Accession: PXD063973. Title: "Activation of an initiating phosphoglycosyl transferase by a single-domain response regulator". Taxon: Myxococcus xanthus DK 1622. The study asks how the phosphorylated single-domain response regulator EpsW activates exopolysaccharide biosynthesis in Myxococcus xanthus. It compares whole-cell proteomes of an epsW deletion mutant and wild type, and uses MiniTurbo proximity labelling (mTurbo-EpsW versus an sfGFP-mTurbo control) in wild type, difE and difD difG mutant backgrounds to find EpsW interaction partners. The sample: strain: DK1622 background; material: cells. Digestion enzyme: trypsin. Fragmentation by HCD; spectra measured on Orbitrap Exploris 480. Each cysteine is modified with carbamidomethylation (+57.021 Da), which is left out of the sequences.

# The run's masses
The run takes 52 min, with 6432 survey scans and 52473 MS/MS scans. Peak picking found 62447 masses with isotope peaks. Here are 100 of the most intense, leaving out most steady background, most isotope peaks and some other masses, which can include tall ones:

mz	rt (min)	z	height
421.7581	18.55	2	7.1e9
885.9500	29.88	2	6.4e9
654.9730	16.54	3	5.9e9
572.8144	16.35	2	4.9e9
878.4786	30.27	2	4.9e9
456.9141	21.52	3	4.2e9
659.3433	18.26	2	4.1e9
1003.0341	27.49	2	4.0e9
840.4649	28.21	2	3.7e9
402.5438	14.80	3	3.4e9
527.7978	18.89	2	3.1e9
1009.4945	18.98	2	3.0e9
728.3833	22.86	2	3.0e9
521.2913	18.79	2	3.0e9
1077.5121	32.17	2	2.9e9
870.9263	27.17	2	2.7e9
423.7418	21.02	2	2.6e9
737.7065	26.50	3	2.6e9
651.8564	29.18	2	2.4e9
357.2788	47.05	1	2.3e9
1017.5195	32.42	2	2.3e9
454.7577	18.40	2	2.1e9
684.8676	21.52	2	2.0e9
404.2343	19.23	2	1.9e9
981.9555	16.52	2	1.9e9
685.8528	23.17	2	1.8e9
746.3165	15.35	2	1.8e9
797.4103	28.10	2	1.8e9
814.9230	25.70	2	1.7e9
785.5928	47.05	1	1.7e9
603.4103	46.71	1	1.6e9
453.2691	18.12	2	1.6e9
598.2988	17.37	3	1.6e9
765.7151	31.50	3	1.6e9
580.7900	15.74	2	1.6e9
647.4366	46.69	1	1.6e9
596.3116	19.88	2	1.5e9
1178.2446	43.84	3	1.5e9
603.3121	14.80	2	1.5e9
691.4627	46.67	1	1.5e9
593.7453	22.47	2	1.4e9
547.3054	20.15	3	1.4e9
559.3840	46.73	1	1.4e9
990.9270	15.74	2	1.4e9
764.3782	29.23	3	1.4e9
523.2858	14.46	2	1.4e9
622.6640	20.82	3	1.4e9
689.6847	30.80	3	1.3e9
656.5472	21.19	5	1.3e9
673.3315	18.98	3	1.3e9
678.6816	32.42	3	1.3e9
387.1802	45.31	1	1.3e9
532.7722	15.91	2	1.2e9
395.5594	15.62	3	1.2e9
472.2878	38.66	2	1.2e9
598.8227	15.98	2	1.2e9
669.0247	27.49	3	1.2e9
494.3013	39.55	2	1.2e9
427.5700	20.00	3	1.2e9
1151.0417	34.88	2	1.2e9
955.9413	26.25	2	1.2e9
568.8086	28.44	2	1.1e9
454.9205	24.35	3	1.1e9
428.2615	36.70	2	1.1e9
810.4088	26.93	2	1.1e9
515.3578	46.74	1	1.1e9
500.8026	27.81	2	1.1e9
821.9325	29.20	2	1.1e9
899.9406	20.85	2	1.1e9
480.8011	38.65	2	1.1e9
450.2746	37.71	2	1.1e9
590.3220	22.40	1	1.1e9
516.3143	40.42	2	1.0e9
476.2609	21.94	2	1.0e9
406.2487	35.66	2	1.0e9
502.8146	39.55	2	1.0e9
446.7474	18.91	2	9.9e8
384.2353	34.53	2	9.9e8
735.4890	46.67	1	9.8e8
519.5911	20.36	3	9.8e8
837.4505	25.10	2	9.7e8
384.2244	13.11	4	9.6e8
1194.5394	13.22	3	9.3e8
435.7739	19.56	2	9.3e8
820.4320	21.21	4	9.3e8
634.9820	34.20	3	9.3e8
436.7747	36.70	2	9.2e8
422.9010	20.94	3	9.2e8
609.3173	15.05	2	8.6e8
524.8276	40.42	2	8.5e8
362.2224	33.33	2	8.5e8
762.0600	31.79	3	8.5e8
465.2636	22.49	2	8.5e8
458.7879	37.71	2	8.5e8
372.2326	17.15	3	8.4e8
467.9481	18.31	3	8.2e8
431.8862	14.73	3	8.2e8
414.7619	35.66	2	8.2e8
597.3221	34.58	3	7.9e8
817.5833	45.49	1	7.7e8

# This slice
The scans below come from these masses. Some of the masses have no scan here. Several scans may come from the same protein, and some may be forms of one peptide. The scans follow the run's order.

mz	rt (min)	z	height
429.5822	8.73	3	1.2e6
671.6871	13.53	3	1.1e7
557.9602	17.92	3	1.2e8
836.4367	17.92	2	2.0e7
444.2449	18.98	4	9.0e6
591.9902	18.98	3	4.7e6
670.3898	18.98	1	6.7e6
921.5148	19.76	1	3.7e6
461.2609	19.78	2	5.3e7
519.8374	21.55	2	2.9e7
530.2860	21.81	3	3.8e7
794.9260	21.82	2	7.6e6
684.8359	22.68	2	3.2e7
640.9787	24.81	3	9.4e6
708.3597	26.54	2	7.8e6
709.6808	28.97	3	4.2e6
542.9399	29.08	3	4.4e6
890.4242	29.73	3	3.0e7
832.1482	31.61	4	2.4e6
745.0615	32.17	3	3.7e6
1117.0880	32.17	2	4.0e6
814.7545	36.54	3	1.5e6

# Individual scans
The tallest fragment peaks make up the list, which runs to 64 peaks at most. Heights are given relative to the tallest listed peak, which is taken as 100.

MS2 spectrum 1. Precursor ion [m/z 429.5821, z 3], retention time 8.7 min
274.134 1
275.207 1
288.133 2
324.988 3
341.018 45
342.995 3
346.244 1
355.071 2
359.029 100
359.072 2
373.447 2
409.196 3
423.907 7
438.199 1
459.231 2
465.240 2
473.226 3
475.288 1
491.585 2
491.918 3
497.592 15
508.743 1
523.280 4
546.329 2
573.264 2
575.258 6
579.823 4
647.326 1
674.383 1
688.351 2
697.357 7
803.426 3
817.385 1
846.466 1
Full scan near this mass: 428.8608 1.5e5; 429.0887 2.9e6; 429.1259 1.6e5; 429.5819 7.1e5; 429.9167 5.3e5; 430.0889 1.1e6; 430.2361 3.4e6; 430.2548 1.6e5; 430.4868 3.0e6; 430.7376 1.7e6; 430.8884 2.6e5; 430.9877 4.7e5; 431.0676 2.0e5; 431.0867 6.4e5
Proposed peptide: KLAQAKEELEK
Confidence in the match: 0.90
From: Chemotaxis protein MotB (MXAN_0855, Q1DE07)
Annotation: 423.907 -> p-NH3 3+, 523.280 -> y9 2+, 579.823 -> y10 2+, 647.326 -> y5, 846.466 -> y7
Likely also present: VKPPQDHIEQAEAKK/4 at m/z 430.24, with 275.207 -> y2, 346.244 -> y3, 475.288 -> y4, 546.329 -> y5, 674.383 -> y6, 803.426 -> y7

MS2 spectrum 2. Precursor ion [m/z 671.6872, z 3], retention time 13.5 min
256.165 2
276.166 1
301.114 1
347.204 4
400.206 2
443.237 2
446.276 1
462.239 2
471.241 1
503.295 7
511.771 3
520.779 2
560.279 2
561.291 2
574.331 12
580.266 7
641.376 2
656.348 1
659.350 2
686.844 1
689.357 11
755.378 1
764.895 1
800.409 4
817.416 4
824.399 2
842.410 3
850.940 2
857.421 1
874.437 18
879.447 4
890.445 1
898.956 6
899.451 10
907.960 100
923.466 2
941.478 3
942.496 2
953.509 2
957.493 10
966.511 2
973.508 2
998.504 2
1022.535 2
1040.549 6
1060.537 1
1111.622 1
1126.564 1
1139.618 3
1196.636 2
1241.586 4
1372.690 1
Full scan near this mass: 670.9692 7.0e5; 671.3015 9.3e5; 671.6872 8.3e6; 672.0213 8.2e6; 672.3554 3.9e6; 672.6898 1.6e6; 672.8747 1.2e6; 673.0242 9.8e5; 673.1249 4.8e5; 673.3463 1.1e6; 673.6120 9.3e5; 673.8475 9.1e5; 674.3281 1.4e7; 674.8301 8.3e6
Proposed peptide: VVGGTARPGSASVGQDAGVATR
Confidence in the match: 0.99
From: 4-hydroxy-tetrahydrodipicolinate reductase (dapB, Q1CZV9)
Annotation: 256.165 -> b3, 276.166 -> y2, 301.114 -> internal-GQD, 347.204 -> y3, 400.206 -> y8-H2O 2+, 446.276 -> y4, 503.295 -> y5, 511.771 -> b12-H2O 2+, 520.779 -> b12 2+, 574.331 -> y6, 641.376 -> b7, 686.844 -> y15 2+, 689.357 -> y7, 764.895 -> y16 2+, 800.409 -> y17 2+, 817.416 -> y8, 850.940 -> y18 2+, 874.437 -> y9, 879.447 -> y19 2+, 898.956 -> y20-H2O 2+, 899.451 -> y20-NH3 2+, 907.960 -> y20 2+, 953.509 -> b11, 957.493 -> y21 2+, 973.508 -> y10, 1022.535 -> b12-H2O, 1040.549 -> b12, 1060.537 -> y11, 1111.622 -> a13, 1139.618 -> b13, 1196.636 -> b14, 1372.690 -> y15

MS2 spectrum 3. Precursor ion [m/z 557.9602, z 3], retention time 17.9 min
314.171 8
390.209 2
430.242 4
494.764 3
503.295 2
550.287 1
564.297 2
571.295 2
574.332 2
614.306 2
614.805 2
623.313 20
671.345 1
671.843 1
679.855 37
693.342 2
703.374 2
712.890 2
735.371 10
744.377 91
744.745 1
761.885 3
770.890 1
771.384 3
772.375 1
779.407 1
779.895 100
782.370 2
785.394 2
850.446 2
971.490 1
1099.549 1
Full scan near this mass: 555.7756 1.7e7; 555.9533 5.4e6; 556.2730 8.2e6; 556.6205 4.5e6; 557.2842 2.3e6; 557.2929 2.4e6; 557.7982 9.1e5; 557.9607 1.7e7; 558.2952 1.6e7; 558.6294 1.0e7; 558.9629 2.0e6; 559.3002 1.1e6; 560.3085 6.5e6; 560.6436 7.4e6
Proposed peptide: IAELEQEREALNTR
Confidence in the match: 0.99
From: Chemotaxis protein MotB (MXAN_0855, Q1DE07)
Annotation: 314.171 -> b3, 390.209 -> y3, 430.242 -> y7 2+, 494.764 -> y8 2+, 503.295 -> y4, 574.332 -> y5, 614.306 -> y10-H2O 2+, 614.805 -> y10-NH3 2+, 623.313 -> y10 2+, 671.345 -> y11-NH3 2+, 671.843 -> y11-NH3 2+ isotope, 679.855 -> y11 2+, 703.374 -> y6, 735.371 -> y12-H2O 2+, 744.377 -> y12 2+, 770.890 -> y13-H2O 2+, 771.384 -> y13-NH3 2+, 779.895 -> y13 2+, 971.490 -> y8-NH3, 1099.549 -> y9-NH3

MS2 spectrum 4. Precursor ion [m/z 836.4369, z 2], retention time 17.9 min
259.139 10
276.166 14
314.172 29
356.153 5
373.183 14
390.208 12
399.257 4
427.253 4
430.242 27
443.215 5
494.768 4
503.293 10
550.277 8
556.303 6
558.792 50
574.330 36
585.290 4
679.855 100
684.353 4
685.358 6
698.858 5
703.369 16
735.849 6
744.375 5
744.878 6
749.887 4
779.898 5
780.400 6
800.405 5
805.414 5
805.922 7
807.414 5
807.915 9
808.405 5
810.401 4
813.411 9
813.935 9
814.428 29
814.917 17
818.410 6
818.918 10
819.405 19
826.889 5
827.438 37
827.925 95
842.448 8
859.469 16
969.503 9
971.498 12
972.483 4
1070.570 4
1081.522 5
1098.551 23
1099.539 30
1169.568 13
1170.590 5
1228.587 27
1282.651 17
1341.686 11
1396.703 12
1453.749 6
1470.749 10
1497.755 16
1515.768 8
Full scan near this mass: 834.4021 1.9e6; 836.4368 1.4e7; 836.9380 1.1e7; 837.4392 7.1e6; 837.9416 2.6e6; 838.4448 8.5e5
Same neutral mass as scan 3, at another charge and at about the same time. The peaks in common include that scan's y4, y5, y6, y7 2+, y8 2+, y11 2+, y12 2+ and y13 2+.
Proposed peptide: IAELEQEREALNTR
Confidence in the match: 0.99
From: Chemotaxis protein MotB (MXAN_0855, Q1DE07)
Annotation: 259.139 -> y2-NH3, 276.166 -> y2, 314.172 -> b3, 373.183 -> y3-NH3, 390.208 -> y3, 399.257 -> a4, 427.253 -> b4, 430.242 -> y7 2+, 443.215 -> internal-AELE, 494.768 -> y8 2+, 503.293 -> y4, 550.277 -> y9-NH3 2+, 556.303 -> b5, 558.792 -> y9 2+, 574.330 -> y5, 585.290 -> b10 2+, 679.855 -> y11 2+, 684.353 -> b6, 685.358 -> y6-H2O, 698.858 -> b12 2+, 703.369 -> y6, 735.849 -> y12-NH3 2+, 744.375 -> y12 2+, 744.878 -> y12 2+ isotope, 779.898 -> y13 2+, 780.400 -> y13 2+ isotope, 813.411 -> b7, 827.438 -> p-H2O 2+, 827.925 -> p-NH3 2+, 842.448 -> y7-NH3, 859.469 -> y7, 969.503 -> b8, 971.498 -> y8-NH3, 1081.522 -> b9-NH3, 1098.551 -> b9, 1099.539 -> y9-NH3, 1169.568 -> b10, 1228.587 -> y10-NH3, 1282.651 -> b11, 1341.686 -> y11-NH3, 1396.703 -> b12, 1497.755 -> b13

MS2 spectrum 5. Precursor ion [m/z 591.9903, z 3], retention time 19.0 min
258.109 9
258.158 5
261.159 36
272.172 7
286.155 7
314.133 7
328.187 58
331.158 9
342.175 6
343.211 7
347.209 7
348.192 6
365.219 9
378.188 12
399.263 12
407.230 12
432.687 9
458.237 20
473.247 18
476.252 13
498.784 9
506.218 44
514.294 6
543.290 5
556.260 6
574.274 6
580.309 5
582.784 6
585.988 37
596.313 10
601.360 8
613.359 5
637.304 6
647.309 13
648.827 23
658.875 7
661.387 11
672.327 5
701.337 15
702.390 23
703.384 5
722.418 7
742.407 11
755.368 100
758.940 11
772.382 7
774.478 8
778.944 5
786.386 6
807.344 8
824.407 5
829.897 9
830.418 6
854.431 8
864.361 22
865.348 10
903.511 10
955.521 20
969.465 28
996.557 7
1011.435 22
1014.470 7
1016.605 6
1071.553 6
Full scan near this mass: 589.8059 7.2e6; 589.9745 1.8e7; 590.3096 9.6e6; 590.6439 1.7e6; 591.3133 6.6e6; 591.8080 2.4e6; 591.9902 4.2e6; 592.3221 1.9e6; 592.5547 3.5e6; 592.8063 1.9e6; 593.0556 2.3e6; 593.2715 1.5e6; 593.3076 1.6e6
Proposed peptide: QEISDGKIELSELKGK
Confidence in the match: 0.99
From: Chemotaxis protein MotB (MXAN_0855, Q1DE07)
Annotation: 258.109 -> b2, 585.988 -> p-H2O 3+, 601.360 -> y11 2+, 658.875 -> y12 2+, 661.387 -> y6, 702.390 -> y13 2+, 758.940 -> y14 2+, 774.478 -> y7, 854.431 -> b8-NH3, 903.511 -> y8, 1016.605 -> y9
Likely also present: VLDVPAEDAPR/2 at m/z 591.31, with 272.172 -> y2, 328.187 -> b3, 343.211 -> y3, 458.237 -> y4, 755.368 -> y7, 969.465 -> y9

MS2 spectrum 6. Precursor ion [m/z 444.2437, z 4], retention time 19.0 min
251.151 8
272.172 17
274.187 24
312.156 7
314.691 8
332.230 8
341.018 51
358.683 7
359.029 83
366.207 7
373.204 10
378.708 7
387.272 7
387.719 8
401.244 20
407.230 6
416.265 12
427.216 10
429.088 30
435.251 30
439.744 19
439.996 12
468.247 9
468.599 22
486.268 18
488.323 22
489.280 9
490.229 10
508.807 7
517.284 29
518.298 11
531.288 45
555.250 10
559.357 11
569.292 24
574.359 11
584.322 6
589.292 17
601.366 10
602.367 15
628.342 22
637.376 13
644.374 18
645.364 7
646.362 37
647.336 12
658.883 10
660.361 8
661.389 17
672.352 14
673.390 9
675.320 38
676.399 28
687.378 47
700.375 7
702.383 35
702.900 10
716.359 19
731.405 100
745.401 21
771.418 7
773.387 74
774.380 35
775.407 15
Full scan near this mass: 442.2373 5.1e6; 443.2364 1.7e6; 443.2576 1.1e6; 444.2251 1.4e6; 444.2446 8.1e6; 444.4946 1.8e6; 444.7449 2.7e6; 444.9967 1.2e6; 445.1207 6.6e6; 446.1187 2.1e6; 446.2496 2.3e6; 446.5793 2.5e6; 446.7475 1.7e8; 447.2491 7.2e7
Same neutral mass as scan 5, in a different charge state and at about the same time. The peaks in common include that scan's y6, y11 2+, y12 2+ and y13 2+.
Proposed peptide: QEISDGKIELSELKGK
Confidence in the match: 0.90
From: Chemotaxis protein MotB (MXAN_0855, Q1DE07)
Annotation: 332.230 -> y3, 401.244 -> y11 3+, 439.744 -> p-H2O 4+, 439.996 -> p-NH3 4+, 468.599 -> y13 3+, 508.807 -> y9 2+, 555.250 -> b5-H2O, 574.359 -> y5, 601.366 -> y11 2+, 644.374 -> y6-NH3, 658.883 -> y12 2+, 661.389 -> y6, 702.383 -> y13 2+

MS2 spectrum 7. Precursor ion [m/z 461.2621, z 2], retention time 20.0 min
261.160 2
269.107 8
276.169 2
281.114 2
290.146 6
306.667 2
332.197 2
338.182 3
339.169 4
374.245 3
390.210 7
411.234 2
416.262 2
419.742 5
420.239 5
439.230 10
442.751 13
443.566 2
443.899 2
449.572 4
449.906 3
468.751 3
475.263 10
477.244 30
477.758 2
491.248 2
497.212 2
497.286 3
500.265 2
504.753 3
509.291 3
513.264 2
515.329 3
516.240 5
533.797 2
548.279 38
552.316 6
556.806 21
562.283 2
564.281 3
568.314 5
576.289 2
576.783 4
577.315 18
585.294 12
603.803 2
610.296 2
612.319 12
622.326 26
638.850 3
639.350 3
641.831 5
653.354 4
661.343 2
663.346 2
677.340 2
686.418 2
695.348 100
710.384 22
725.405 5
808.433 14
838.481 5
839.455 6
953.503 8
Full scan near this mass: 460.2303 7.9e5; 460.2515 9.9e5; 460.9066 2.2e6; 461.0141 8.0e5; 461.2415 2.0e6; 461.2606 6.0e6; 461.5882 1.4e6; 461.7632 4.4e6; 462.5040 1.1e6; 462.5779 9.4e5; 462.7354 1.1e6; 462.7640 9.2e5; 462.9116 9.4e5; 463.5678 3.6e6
Proposed peptide: ILFASGSAR
Confidence in the match: 0.99
From: Chemotaxis protein MotB (MXAN_0855, Q1DE07)
Annotation: 332.197 -> internal-LFA, 339.169 -> y7-H2O 2+, 374.245 -> b3, 390.210 -> y4, 477.244 -> y5, 548.279 -> y6, 677.340 -> y7-H2O, 695.348 -> y7, 808.433 -> y8
Likely also present: NLSLDKGTLTYR/3 at m/z 460.92, with 338.182 -> y2, 439.230 -> y3, 552.316 -> y4, 710.384 -> y6, 838.481 -> y7, 953.503 -> y8

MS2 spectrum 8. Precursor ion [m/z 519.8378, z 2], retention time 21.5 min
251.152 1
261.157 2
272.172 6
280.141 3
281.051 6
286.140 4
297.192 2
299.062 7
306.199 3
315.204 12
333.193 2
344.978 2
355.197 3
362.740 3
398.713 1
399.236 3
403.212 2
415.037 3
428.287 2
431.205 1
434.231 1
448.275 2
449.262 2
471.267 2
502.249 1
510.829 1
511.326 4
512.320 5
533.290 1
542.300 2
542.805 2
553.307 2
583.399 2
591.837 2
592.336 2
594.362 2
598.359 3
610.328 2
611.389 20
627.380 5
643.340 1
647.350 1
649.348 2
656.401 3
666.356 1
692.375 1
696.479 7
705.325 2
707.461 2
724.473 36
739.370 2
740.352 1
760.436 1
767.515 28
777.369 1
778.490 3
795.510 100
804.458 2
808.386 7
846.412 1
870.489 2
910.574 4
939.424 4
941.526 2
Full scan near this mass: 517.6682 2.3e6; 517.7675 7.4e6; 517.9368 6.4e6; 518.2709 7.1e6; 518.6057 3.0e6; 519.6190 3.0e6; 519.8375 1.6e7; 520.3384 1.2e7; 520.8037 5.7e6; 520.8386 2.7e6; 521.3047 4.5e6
Proposed peptide: RIEIVLAPK
Confidence in the match: 0.99
From: Chemotaxis protein MotB (MXAN_0855, Q1DE07)
Annotation: 297.192 -> b5-H2O 2+, 306.199 -> b5 2+, 315.204 -> y3, 362.740 -> b6 2+, 399.236 -> b3, 428.287 -> y4, 510.829 -> p-H2O 2+, 511.326 -> p-NH3 2+, 512.320 -> b4, 594.362 -> b5-NH3, 611.389 -> b5, 696.479 -> a6, 724.473 -> b6, 767.515 -> a7, 778.490 -> b7-NH3, 795.510 -> b7
Likely also present: VADVPALVEK/2 at m/z 520.80, with 286.140 -> b3, 656.401 -> y6, 870.489 -> y8, 941.526 -> y9

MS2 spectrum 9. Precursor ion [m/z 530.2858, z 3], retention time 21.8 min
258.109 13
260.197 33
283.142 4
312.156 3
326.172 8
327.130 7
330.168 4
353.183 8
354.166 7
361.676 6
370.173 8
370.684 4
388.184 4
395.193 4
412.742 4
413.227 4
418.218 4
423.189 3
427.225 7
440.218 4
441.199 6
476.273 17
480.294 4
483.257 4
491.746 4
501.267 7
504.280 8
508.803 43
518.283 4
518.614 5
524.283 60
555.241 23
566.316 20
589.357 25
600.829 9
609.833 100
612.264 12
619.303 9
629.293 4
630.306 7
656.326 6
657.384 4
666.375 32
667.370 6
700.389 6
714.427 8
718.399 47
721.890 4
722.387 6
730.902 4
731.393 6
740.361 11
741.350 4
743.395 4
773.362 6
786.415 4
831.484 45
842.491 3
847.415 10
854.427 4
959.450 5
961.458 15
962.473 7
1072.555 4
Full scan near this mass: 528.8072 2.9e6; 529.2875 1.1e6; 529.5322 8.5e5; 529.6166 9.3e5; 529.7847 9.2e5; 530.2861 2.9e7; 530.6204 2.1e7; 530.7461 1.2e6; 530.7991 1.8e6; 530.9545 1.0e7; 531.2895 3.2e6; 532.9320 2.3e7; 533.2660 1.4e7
Relative to scan 6, the neutral mass is about 185.11 Da lighter. Shifted by that mass, divided by the ion's charge: that scan's y6 to 476.273 (y4 here), y11 2+ to 508.803 (y9 2+ here), y12 2+ to 566.316 (y10 2+ here), y13 2+ to 609.833 (y11 2+ here).
Proposed peptide: QEISDGKIELSELK
Confidence in the match: 0.99
From: Chemotaxis protein MotB (MXAN_0855, Q1DE07)
Annotation: 258.109 -> b2, 260.197 -> y2, 312.156 -> internal-EIS-H2O, 330.168 -> internal-EIS, 353.183 -> b3-H2O, 354.166 -> b3-NH3, 370.684 -> b7-H2O 2+, 388.184 -> internal-SDGK, 427.225 -> b8-H2O 2+, 440.218 -> b4-H2O, 441.199 -> b4-NH3, 476.273 -> y4, 480.294 -> y8 2+, 491.746 -> b9-H2O 2+, 508.803 -> y9 2+, 524.283 -> p-H2O 3+, 555.241 -> b5-H2O, 566.316 -> y10 2+, 589.357 -> y5, 600.829 -> y11-H2O 2+, 609.833 -> y11 2+, 612.264 -> b6-H2O, 656.326 -> b12-H2O 2+, 666.375 -> y12 2+, 700.389 -> y6-H2O, 718.399 -> y6, 721.890 -> y13-H2O 2+, 722.387 -> y13-NH3 2+, 730.902 -> y13 2+, 740.361 -> b7-H2O, 831.484 -> y7, 854.427 -> b8-NH3

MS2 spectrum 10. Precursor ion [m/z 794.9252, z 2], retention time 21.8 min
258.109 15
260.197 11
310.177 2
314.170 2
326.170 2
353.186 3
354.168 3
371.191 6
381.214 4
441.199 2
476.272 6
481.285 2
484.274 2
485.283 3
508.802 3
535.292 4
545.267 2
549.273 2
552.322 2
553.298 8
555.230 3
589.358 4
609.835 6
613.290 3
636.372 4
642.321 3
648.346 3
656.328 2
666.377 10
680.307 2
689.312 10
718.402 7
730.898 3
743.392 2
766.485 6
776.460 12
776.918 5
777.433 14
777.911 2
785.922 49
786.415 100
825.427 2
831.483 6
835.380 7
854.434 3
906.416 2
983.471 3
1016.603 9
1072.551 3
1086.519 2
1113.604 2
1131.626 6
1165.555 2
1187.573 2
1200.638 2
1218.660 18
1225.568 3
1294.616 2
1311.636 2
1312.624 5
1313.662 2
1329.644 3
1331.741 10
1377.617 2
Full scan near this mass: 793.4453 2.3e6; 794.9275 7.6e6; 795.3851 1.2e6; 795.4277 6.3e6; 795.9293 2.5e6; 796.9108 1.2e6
The same neutral mass as scan 9, in a different charge state and at about the same time. Recurring here: scan 9's y4, y5, y6, y7, y9 2+, y11 2+, y12 2+ and y13 2+.
Proposed peptide: QEISDGKIELSELK
Confidence in the match: 0.99
From: Chemotaxis protein MotB (MXAN_0855, Q1DE07)
Annotation: 258.109 -> b2, 260.197 -> y2, 353.186 -> b3-H2O, 354.168 -> b3-NH3, 371.191 -> b3, 441.199 -> b4-NH3, 476.272 -> y4, 508.802 -> y9 2+, 589.358 -> y5, 609.835 -> y11 2+, 656.328 -> b12-H2O 2+, 666.377 -> y12 2+, 718.402 -> y6, 730.898 -> y13 2+, 785.922 -> p-H2O 2+, 786.415 -> p-NH3 2+, 831.483 -> y7, 854.434 -> b8-NH3, 983.471 -> b9-NH3, 1016.603 -> y9, 1131.626 -> y10, 1200.638 -> y11-H2O, 1218.660 -> y11, 1311.636 -> b12-H2O, 1312.624 -> b12-NH3, 1329.644 -> b12, 1331.741 -> y12

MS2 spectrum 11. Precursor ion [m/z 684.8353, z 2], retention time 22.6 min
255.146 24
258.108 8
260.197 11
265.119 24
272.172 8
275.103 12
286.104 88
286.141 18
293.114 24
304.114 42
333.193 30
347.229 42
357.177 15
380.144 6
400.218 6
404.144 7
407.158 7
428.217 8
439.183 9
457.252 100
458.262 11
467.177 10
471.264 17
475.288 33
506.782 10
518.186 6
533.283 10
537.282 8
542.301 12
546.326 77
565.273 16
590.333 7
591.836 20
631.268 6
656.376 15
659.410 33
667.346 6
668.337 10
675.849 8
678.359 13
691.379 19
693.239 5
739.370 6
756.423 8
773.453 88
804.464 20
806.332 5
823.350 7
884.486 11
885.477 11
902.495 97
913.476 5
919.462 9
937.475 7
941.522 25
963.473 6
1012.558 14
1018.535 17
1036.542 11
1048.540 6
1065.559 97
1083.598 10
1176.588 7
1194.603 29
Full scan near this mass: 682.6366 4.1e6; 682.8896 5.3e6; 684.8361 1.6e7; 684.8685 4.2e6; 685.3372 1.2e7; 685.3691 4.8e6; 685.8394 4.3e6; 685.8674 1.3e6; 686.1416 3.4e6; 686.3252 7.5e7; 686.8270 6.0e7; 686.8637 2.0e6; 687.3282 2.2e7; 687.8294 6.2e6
Proposed peptide: SSEYENLAQSLK
Confidence in the match: 0.99
From: Chemotaxis protein MotB (MXAN_0855, Q1DE07)
Annotation: 260.197 -> y2, 265.119 -> internal-EY-CO, 275.103 -> internal-EY-H2O, 286.104 -> b3-H2O, 293.114 -> internal-EY, 304.114 -> b3, 347.229 -> y3, 380.144 -> internal-SEY, 400.218 -> internal-LAQS, 407.158 -> internal-YEN, 439.183 -> a4, 458.262 -> y4-NH3, 467.177 -> b4, 475.288 -> y4, 533.283 -> y9 2+, 546.326 -> y5, 659.410 -> y6, 693.239 -> b6-NH3, 756.423 -> y7-NH3, 773.453 -> y7, 823.350 -> b7, 884.486 -> y8-H2O, 885.477 -> y8-NH3, 902.495 -> y8, 1048.540 -> y9-NH3, 1065.559 -> y9, 1176.588 -> y10-H2O, 1194.603 -> y10
Likely also present: ADVAAHITGTVWK/2 at m/z 684.87, with 286.141 -> b3, 333.193 -> y2, 357.177 -> b4, 428.217 -> b5, 565.273 -> b6, 590.333 -> y5, 678.359 -> b7, 691.379 -> y6, 804.464 -> y7, 937.475 -> b10, 941.522 -> y8, 1012.558 -> y9, 1036.542 -> b11, 1083.598 -> y10

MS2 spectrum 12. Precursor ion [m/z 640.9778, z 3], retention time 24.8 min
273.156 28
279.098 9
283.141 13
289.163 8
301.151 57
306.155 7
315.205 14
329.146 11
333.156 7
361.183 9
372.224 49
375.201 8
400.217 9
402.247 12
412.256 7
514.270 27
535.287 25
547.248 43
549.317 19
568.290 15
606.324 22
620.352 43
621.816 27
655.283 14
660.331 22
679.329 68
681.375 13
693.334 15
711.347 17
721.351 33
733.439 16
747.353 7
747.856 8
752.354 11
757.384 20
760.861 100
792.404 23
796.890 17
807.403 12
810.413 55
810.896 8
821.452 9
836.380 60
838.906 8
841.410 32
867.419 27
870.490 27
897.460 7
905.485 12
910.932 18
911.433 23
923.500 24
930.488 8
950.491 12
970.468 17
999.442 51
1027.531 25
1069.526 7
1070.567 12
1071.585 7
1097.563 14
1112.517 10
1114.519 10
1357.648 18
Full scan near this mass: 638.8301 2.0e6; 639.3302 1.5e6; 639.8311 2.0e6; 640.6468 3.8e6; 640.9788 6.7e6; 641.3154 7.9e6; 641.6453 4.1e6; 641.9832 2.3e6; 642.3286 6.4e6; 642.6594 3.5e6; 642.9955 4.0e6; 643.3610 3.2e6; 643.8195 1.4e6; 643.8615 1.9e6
Proposed peptide: GGDVVGEHTVYFLGEGER
Confidence in the match: 0.90
From: 4-hydroxy-tetrahydrodipicolinate reductase (dapB, Q1CZV9)
Annotation: 301.151 -> a4, 329.146 -> b4, 361.183 -> y3, 547.248 -> y5, 660.331 -> y6, 747.353 -> y13 2+, 747.856 -> y13 2+ isotope, 796.890 -> y14 2+, 807.403 -> y7, 970.468 -> y8, 1069.526 -> y9, 1114.519 -> b11

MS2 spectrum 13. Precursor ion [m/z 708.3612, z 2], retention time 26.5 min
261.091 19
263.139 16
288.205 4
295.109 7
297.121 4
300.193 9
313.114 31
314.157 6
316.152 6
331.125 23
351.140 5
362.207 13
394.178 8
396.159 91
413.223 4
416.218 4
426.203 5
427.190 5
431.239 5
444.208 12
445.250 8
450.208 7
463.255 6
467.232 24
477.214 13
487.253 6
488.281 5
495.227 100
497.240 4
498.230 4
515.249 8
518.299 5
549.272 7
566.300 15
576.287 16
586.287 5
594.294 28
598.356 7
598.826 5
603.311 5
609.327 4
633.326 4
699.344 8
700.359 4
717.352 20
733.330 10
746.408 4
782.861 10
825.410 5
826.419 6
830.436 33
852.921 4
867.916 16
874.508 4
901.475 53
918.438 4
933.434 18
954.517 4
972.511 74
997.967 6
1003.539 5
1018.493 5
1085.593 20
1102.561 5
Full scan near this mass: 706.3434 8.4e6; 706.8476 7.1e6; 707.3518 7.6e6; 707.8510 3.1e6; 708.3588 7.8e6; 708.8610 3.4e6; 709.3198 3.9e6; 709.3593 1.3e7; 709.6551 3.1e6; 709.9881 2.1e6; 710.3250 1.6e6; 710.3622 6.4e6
Proposed peptide: N(+0.98)SQLAALNDELAR
Confidence in the match: 0.90
From: Chemotaxis protein MotB (MXAN_0855, Q1DE07)
Annotation: 313.114 -> b3-H2O, 331.125 -> b3, 426.203 -> b4-H2O, 444.208 -> b4, 487.253 -> a5, 488.281 -> y4, 497.240 -> b5-H2O, 515.249 -> b5, 586.287 -> b6, 603.311 -> y5, 717.352 -> y6, 830.436 -> y7, 901.475 -> y8, 972.511 -> y9, 1085.593 -> y10

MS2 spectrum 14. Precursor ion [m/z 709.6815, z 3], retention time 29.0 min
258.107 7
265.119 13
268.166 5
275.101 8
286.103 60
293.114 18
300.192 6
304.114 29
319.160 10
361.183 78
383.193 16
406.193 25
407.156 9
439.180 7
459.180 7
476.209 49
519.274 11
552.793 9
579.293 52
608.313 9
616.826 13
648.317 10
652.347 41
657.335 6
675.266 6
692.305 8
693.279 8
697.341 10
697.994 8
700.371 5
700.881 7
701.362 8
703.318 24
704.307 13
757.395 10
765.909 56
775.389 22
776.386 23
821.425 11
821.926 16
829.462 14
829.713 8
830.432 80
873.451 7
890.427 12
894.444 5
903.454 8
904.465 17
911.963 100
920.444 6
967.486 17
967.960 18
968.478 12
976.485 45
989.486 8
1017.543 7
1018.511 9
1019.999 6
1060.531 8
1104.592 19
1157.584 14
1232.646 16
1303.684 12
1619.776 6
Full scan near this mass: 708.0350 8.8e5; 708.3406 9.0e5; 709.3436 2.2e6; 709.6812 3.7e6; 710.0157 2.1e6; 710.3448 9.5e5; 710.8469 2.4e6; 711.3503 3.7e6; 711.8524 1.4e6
Proposed peptide: SSEYENLAQSLKQEISDGK via the M+1 peak
Confidence in the match: 0.99
From: Chemotaxis protein MotB (MXAN_0855, Q1DE07)
Annotation: 258.107 -> internal-QE, 265.119 -> internal-EY-CO, 275.101 -> internal-EY-H2O, 286.103 -> b3-H2O, 293.114 -> internal-EY, 304.114 -> b3, 319.160 -> y3, 406.193 -> y4, 407.156 -> internal-YEN, 519.274 -> y5, 552.793 -> y10 2+, 608.313 -> y11-NH3 2+, 616.826 -> y11 2+, 648.317 -> y6, 652.347 -> y12 2+, 700.371 -> y13-NH3 2+, 757.395 -> y14-NH3 2+, 765.909 -> y14 2+, 776.386 -> y7, 821.425 -> y15-H2O 2+, 821.926 -> y15-NH3 2+, 830.432 -> y15 2+, 903.454 -> y16-NH3 2+, 904.465 -> y8, 911.963 -> y16 2+, 967.486 -> y17-H2O 2+, 967.960 -> y17-NH3 2+, 976.485 -> y17 2+, 1017.543 -> y9, 1019.999 -> y18 2+, 1104.592 -> y10, 1232.646 -> y11, 1303.684 -> y12

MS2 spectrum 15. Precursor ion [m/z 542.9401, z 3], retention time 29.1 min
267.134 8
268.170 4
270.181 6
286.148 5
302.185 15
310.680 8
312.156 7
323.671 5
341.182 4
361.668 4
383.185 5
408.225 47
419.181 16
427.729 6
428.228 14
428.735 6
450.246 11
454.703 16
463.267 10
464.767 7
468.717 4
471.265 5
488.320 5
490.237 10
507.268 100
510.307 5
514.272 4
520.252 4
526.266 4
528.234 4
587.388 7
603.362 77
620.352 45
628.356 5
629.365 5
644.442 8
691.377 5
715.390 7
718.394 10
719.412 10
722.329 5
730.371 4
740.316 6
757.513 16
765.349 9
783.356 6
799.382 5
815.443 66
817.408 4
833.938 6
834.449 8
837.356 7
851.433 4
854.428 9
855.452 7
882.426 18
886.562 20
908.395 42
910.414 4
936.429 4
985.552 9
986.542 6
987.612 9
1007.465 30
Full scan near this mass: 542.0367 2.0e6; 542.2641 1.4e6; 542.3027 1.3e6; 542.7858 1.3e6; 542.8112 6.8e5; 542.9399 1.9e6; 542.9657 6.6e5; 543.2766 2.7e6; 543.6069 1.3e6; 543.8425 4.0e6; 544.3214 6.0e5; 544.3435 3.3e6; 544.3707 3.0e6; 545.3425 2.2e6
Proposed peptide: APGLHDMADVLGFQR
Confidence in the match: 0.90
From: 4-hydroxy-tetrahydrodipicolinate reductase (dapB, Q1CZV9)
Annotation: 286.148 -> y2-NH3, 310.680 -> y5 2+, 361.668 -> b7 2+, 450.246 -> y3, 454.703 -> b9 2+, 490.237 -> y4-NH3, 507.268 -> y4, 520.252 -> internal-PGLHD, 620.352 -> y5, 722.329 -> b7, 834.449 -> y7, 908.395 -> b9, 1007.465 -> b10
Likely also present: VGLPDPAFIR/2 at m/z 542.81, with 270.181 -> b3, 603.362 -> y5, 718.394 -> y6, 815.443 -> y7, 985.552 -> y9

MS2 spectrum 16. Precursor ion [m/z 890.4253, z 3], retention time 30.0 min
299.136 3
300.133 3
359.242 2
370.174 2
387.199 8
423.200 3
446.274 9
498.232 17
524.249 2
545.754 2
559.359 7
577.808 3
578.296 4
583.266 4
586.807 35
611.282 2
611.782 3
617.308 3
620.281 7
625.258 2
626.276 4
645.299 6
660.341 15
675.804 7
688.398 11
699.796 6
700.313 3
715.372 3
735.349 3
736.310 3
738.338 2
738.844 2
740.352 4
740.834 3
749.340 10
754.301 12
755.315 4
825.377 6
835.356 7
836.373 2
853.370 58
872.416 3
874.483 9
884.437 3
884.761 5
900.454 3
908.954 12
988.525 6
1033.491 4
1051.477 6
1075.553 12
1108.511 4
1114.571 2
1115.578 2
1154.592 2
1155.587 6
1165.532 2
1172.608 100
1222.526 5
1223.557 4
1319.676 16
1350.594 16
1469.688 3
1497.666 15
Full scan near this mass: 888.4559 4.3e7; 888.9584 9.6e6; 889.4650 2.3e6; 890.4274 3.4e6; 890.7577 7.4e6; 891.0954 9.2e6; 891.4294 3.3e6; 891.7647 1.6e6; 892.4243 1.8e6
Proposed peptide: VEGHTDDVPTGGGQFPSNWELSLAR
Confidence in the match: 0.99
From: Chemotaxis protein MotB (MXAN_0855, Q1DE07)
Annotation: 299.136 -> internal-PSN, 300.133 -> internal-GGGQ, 359.242 -> y3, 370.174 -> internal-PTGGG, 423.200 -> b4, 446.274 -> y4, 498.232 -> internal-PTGGGQ, 524.249 -> b5, 545.754 -> b11-H2O 2+, 559.359 -> y5, 577.808 -> y10-H2O 2+, 578.296 -> y10-NH3 2+, 583.266 -> b12 2+, 586.807 -> y10 2+, 611.782 -> b13 2+, 660.341 -> y11 2+, 675.804 -> b14 2+, 688.398 -> y6, 715.372 -> y12-H2O 2+, 740.834 -> b15-NH3 2+, 749.340 -> b15 2+, 754.301 -> b7, 825.377 -> a8, 835.356 -> b8-H2O, 853.370 -> b8, 874.483 -> y7, 884.437 -> p-H2O 3+, 884.761 -> p-NH3 3+, 900.454 -> y17-NH3 2+, 908.954 -> y17 2+, 988.525 -> y8, 1051.477 -> b10, 1075.553 -> y9, 1108.511 -> b11, 1154.592 -> y10-H2O, 1155.587 -> y10-NH3, 1165.532 -> b12, 1172.608 -> y10, 1222.526 -> b13, 1319.676 -> y11, 1350.594 -> b14, 1497.666 -> b15

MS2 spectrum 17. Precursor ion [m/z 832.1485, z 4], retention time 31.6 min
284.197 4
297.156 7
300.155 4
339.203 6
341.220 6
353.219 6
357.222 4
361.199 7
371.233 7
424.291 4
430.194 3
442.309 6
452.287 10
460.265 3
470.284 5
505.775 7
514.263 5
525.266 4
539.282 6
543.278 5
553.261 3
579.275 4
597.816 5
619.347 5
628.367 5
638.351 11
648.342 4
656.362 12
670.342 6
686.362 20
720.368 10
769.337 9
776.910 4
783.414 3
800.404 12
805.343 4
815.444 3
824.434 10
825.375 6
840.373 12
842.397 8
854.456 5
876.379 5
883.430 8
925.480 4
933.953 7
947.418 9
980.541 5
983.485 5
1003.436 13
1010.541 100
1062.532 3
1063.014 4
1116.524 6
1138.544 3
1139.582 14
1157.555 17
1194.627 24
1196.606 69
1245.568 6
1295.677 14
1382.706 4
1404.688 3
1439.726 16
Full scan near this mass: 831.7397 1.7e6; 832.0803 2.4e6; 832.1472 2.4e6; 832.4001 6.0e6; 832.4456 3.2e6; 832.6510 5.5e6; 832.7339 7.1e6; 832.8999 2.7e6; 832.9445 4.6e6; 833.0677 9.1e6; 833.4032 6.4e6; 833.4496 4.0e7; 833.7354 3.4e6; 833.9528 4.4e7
Proposed peptide: SLQNAGVDPTFLSAAGYGQYQPIAANDSAENR
Confidence in the match: 0.60
From: Chemotaxis protein MotB (MXAN_0855, Q1DE07), if the peptide is right
Annotation: 514.263 -> b5, 579.275 -> y11 2+, 805.343 -> y7, 876.379 -> y8, 947.418 -> y9, 983.485 -> b10, 1157.555 -> y11
Likely also present: EVNTGNNLPAQIELYATDGDAYK/3 at m/z 832.73, with 553.261 -> y5, 769.337 -> y7, 840.373 -> y8, 842.397 -> b8, 1003.436 -> y9, 1116.524 -> y10, 1138.544 -> b11, 1245.568 -> y11

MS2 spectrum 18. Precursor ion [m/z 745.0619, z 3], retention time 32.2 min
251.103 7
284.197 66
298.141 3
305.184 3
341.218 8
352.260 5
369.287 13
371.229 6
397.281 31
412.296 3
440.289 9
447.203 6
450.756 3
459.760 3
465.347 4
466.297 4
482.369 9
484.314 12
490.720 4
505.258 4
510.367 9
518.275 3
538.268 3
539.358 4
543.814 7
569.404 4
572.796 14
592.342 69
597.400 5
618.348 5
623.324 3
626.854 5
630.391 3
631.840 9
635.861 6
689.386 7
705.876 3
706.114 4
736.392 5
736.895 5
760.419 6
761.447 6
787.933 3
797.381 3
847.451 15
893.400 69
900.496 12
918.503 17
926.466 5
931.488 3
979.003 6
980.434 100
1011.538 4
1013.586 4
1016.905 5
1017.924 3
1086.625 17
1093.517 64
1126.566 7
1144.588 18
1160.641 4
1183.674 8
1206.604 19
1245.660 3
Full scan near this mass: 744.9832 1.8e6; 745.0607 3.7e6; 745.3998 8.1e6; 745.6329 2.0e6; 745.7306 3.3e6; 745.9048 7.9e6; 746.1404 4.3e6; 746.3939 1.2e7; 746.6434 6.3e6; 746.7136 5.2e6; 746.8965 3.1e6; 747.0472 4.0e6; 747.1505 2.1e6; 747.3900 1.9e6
Proposed peptide: GVALVVGSTGFTPEASAALAESAK
Confidence in the match: 0.99
From: 4-hydroxy-tetrahydrodipicolinate reductase (dapB, Q1CZV9)
Annotation: 305.184 -> y3, 341.218 -> b4, 412.296 -> a5, 440.289 -> b5, 505.258 -> y5, 539.358 -> b6, 572.796 -> y12 2+, 618.348 -> y6, 623.324 -> y13 2+, 689.386 -> y7, 760.419 -> y8, 847.451 -> y9, 900.496 -> y10-H2O, 918.503 -> y10, 1126.566 -> y12-H2O, 1144.588 -> y12

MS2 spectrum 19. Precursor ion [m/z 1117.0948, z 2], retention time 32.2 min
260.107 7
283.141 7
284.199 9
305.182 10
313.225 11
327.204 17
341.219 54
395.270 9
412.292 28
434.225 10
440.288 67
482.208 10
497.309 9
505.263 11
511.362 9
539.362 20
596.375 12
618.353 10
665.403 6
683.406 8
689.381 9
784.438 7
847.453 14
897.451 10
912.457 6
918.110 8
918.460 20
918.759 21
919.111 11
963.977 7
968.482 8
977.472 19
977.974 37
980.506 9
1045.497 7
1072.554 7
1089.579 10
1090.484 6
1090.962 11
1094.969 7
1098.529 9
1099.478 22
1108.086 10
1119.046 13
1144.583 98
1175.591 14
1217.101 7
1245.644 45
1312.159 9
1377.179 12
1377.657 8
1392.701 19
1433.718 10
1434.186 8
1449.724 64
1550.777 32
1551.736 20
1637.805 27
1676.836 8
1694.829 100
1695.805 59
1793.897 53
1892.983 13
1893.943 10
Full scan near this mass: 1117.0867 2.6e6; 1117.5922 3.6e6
Same neutral mass as scan 18, at another charge and at about the same time. Shared peaks include that scan's b5, b6, y3, y5, y6, y7, y9 and y12.
Proposed peptide: GVALVVGSTGFTPEASAALAESAK
Confidence in the match: 0.90
From: 4-hydroxy-tetrahydrodipicolinate reductase (dapB, Q1CZV9)
Annotation: 284.199 -> internal-VAL, 305.182 -> y3, 313.225 -> a4, 327.204 -> internal-AALA, 341.219 -> b4, 412.292 -> a5, 434.225 -> y4, 440.288 -> b5, 505.263 -> y5, 511.362 -> a6, 539.362 -> b6, 596.375 -> b7, 618.353 -> y6, 665.403 -> b8-H2O, 683.406 -> b8, 689.381 -> y7, 847.453 -> y9, 897.451 -> y19 2+, 1108.086 -> p-H2O 2+, 1144.583 -> y12, 1245.644 -> y13, 1392.701 -> y14, 1449.724 -> y15, 1550.777 -> y16, 1637.805 -> y17, 1694.829 -> y18, 1793.897 -> y19, 1892.983 -> y20

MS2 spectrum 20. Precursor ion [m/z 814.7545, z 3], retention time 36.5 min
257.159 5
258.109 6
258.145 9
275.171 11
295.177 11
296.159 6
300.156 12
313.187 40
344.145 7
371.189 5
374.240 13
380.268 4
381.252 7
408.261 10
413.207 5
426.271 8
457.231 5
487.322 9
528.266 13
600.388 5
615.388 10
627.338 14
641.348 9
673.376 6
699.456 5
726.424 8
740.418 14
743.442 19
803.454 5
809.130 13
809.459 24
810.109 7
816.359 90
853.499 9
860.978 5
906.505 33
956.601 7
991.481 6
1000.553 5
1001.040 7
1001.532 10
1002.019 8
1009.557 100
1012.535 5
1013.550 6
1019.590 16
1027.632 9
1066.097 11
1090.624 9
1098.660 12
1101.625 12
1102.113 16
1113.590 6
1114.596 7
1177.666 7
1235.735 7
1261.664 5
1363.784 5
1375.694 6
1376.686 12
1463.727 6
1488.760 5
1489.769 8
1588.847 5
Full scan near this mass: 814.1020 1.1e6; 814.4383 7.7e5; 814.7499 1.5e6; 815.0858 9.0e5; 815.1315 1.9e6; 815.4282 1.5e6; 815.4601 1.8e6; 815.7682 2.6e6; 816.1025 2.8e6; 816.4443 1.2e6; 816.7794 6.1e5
Proposed peptide: ALDAAQADVVIDFTSAELSVAHAK
Confidence in the match: 0.90
From: 4-hydroxy-tetrahydrodipicolinate reductase (dapB, Q1CZV9)
Annotation: 300.156 -> b3, 371.189 -> b4, 1012.535 -> y10, 1113.590 -> y11, 1114.596 -> y11 isotope, 1375.694 -> y13, 1488.760 -> y14, 1489.769 -> y14 isotope
Likely also present: QLAIPTVDLEQHAASAVVLQALR/3 at m/z 815.12, with 313.187 -> b3, 426.271 -> b4, 1098.660 -> y11, 1363.784 -> y13

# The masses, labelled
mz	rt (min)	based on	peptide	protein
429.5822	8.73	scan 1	KLAQAKEELEK	Chemotaxis protein MotB (Q1DE07)
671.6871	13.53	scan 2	VVGGTARPGSASVGQDAGVATR	dapB
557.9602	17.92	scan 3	IAELEQEREALNTR	Chemotaxis protein MotB (Q1DE07)
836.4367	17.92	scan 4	IAELEQEREALNTR	Chemotaxis protein MotB (Q1DE07)
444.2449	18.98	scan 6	QEISDGKIELSELKGK	Chemotaxis protein MotB (Q1DE07)
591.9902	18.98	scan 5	QEISDGKIELSELKGK	Chemotaxis protein MotB (Q1DE07)
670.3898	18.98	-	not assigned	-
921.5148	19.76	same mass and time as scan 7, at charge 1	ILFASGSAR	Chemotaxis protein MotB (Q1DE07)
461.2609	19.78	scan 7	ILFASGSAR	Chemotaxis protein MotB (Q1DE07)
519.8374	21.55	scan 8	RIEIVLAPK	Chemotaxis protein MotB (Q1DE07)
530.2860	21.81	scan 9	QEISDGKIELSELK	Chemotaxis protein MotB (Q1DE07)
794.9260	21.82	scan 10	QEISDGKIELSELK	Chemotaxis protein MotB (Q1DE07)
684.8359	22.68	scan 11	SSEYENLAQSLK	Chemotaxis protein MotB (Q1DE07)
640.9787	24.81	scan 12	GGDVVGEHTVYFLGEGER	dapB
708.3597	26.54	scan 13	N(+0.98)SQLAALNDELAR	Chemotaxis protein MotB (Q1DE07)
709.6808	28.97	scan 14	SSEYENLAQSLKQEISDGK via the M+1 peak	Chemotaxis protein MotB (Q1DE07)
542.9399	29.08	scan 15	APGLHDMADVLGFQR	dapB
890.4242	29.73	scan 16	VEGHTDDVPTGGGQFPSNWELSLAR	Chemotaxis protein MotB (Q1DE07)
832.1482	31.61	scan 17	SLQNAGVDPTFLSAAGYGQYQPIAANDSAENR (uncertain)	Chemotaxis protein MotB (Q1DE07), if the peptide is right
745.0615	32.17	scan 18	GVALVVGSTGFTPEASAALAESAK	dapB
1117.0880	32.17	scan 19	GVALVVGSTGFTPEASAALAESAK	dapB
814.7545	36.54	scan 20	ALDAAQADVVIDFTSAELSVAHAK	dapB

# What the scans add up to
- Scans 1, 3, 4, 5, 6, 7, 8, 9, 10, 11, 13, 14 and 16: 10 peptides of Chemotaxis protein MotB (MXAN_0855, Q1DE07). These scans cover residues 59-72, 94-106, 110-120, 122-149, 158-166, 192-216 and 259-267 of its 267 residues. Scan 17 may belong here too.
- Scans 2, 12, 15, 18, 19 and 20: 5 peptides of 4-hydroxy-tetrahydrodipicolinate reductase (dapB, Q1CZV9). These scans cover residues 29-50, 65-88, 94-117, 210-227 and 255-269 of its 271 residues.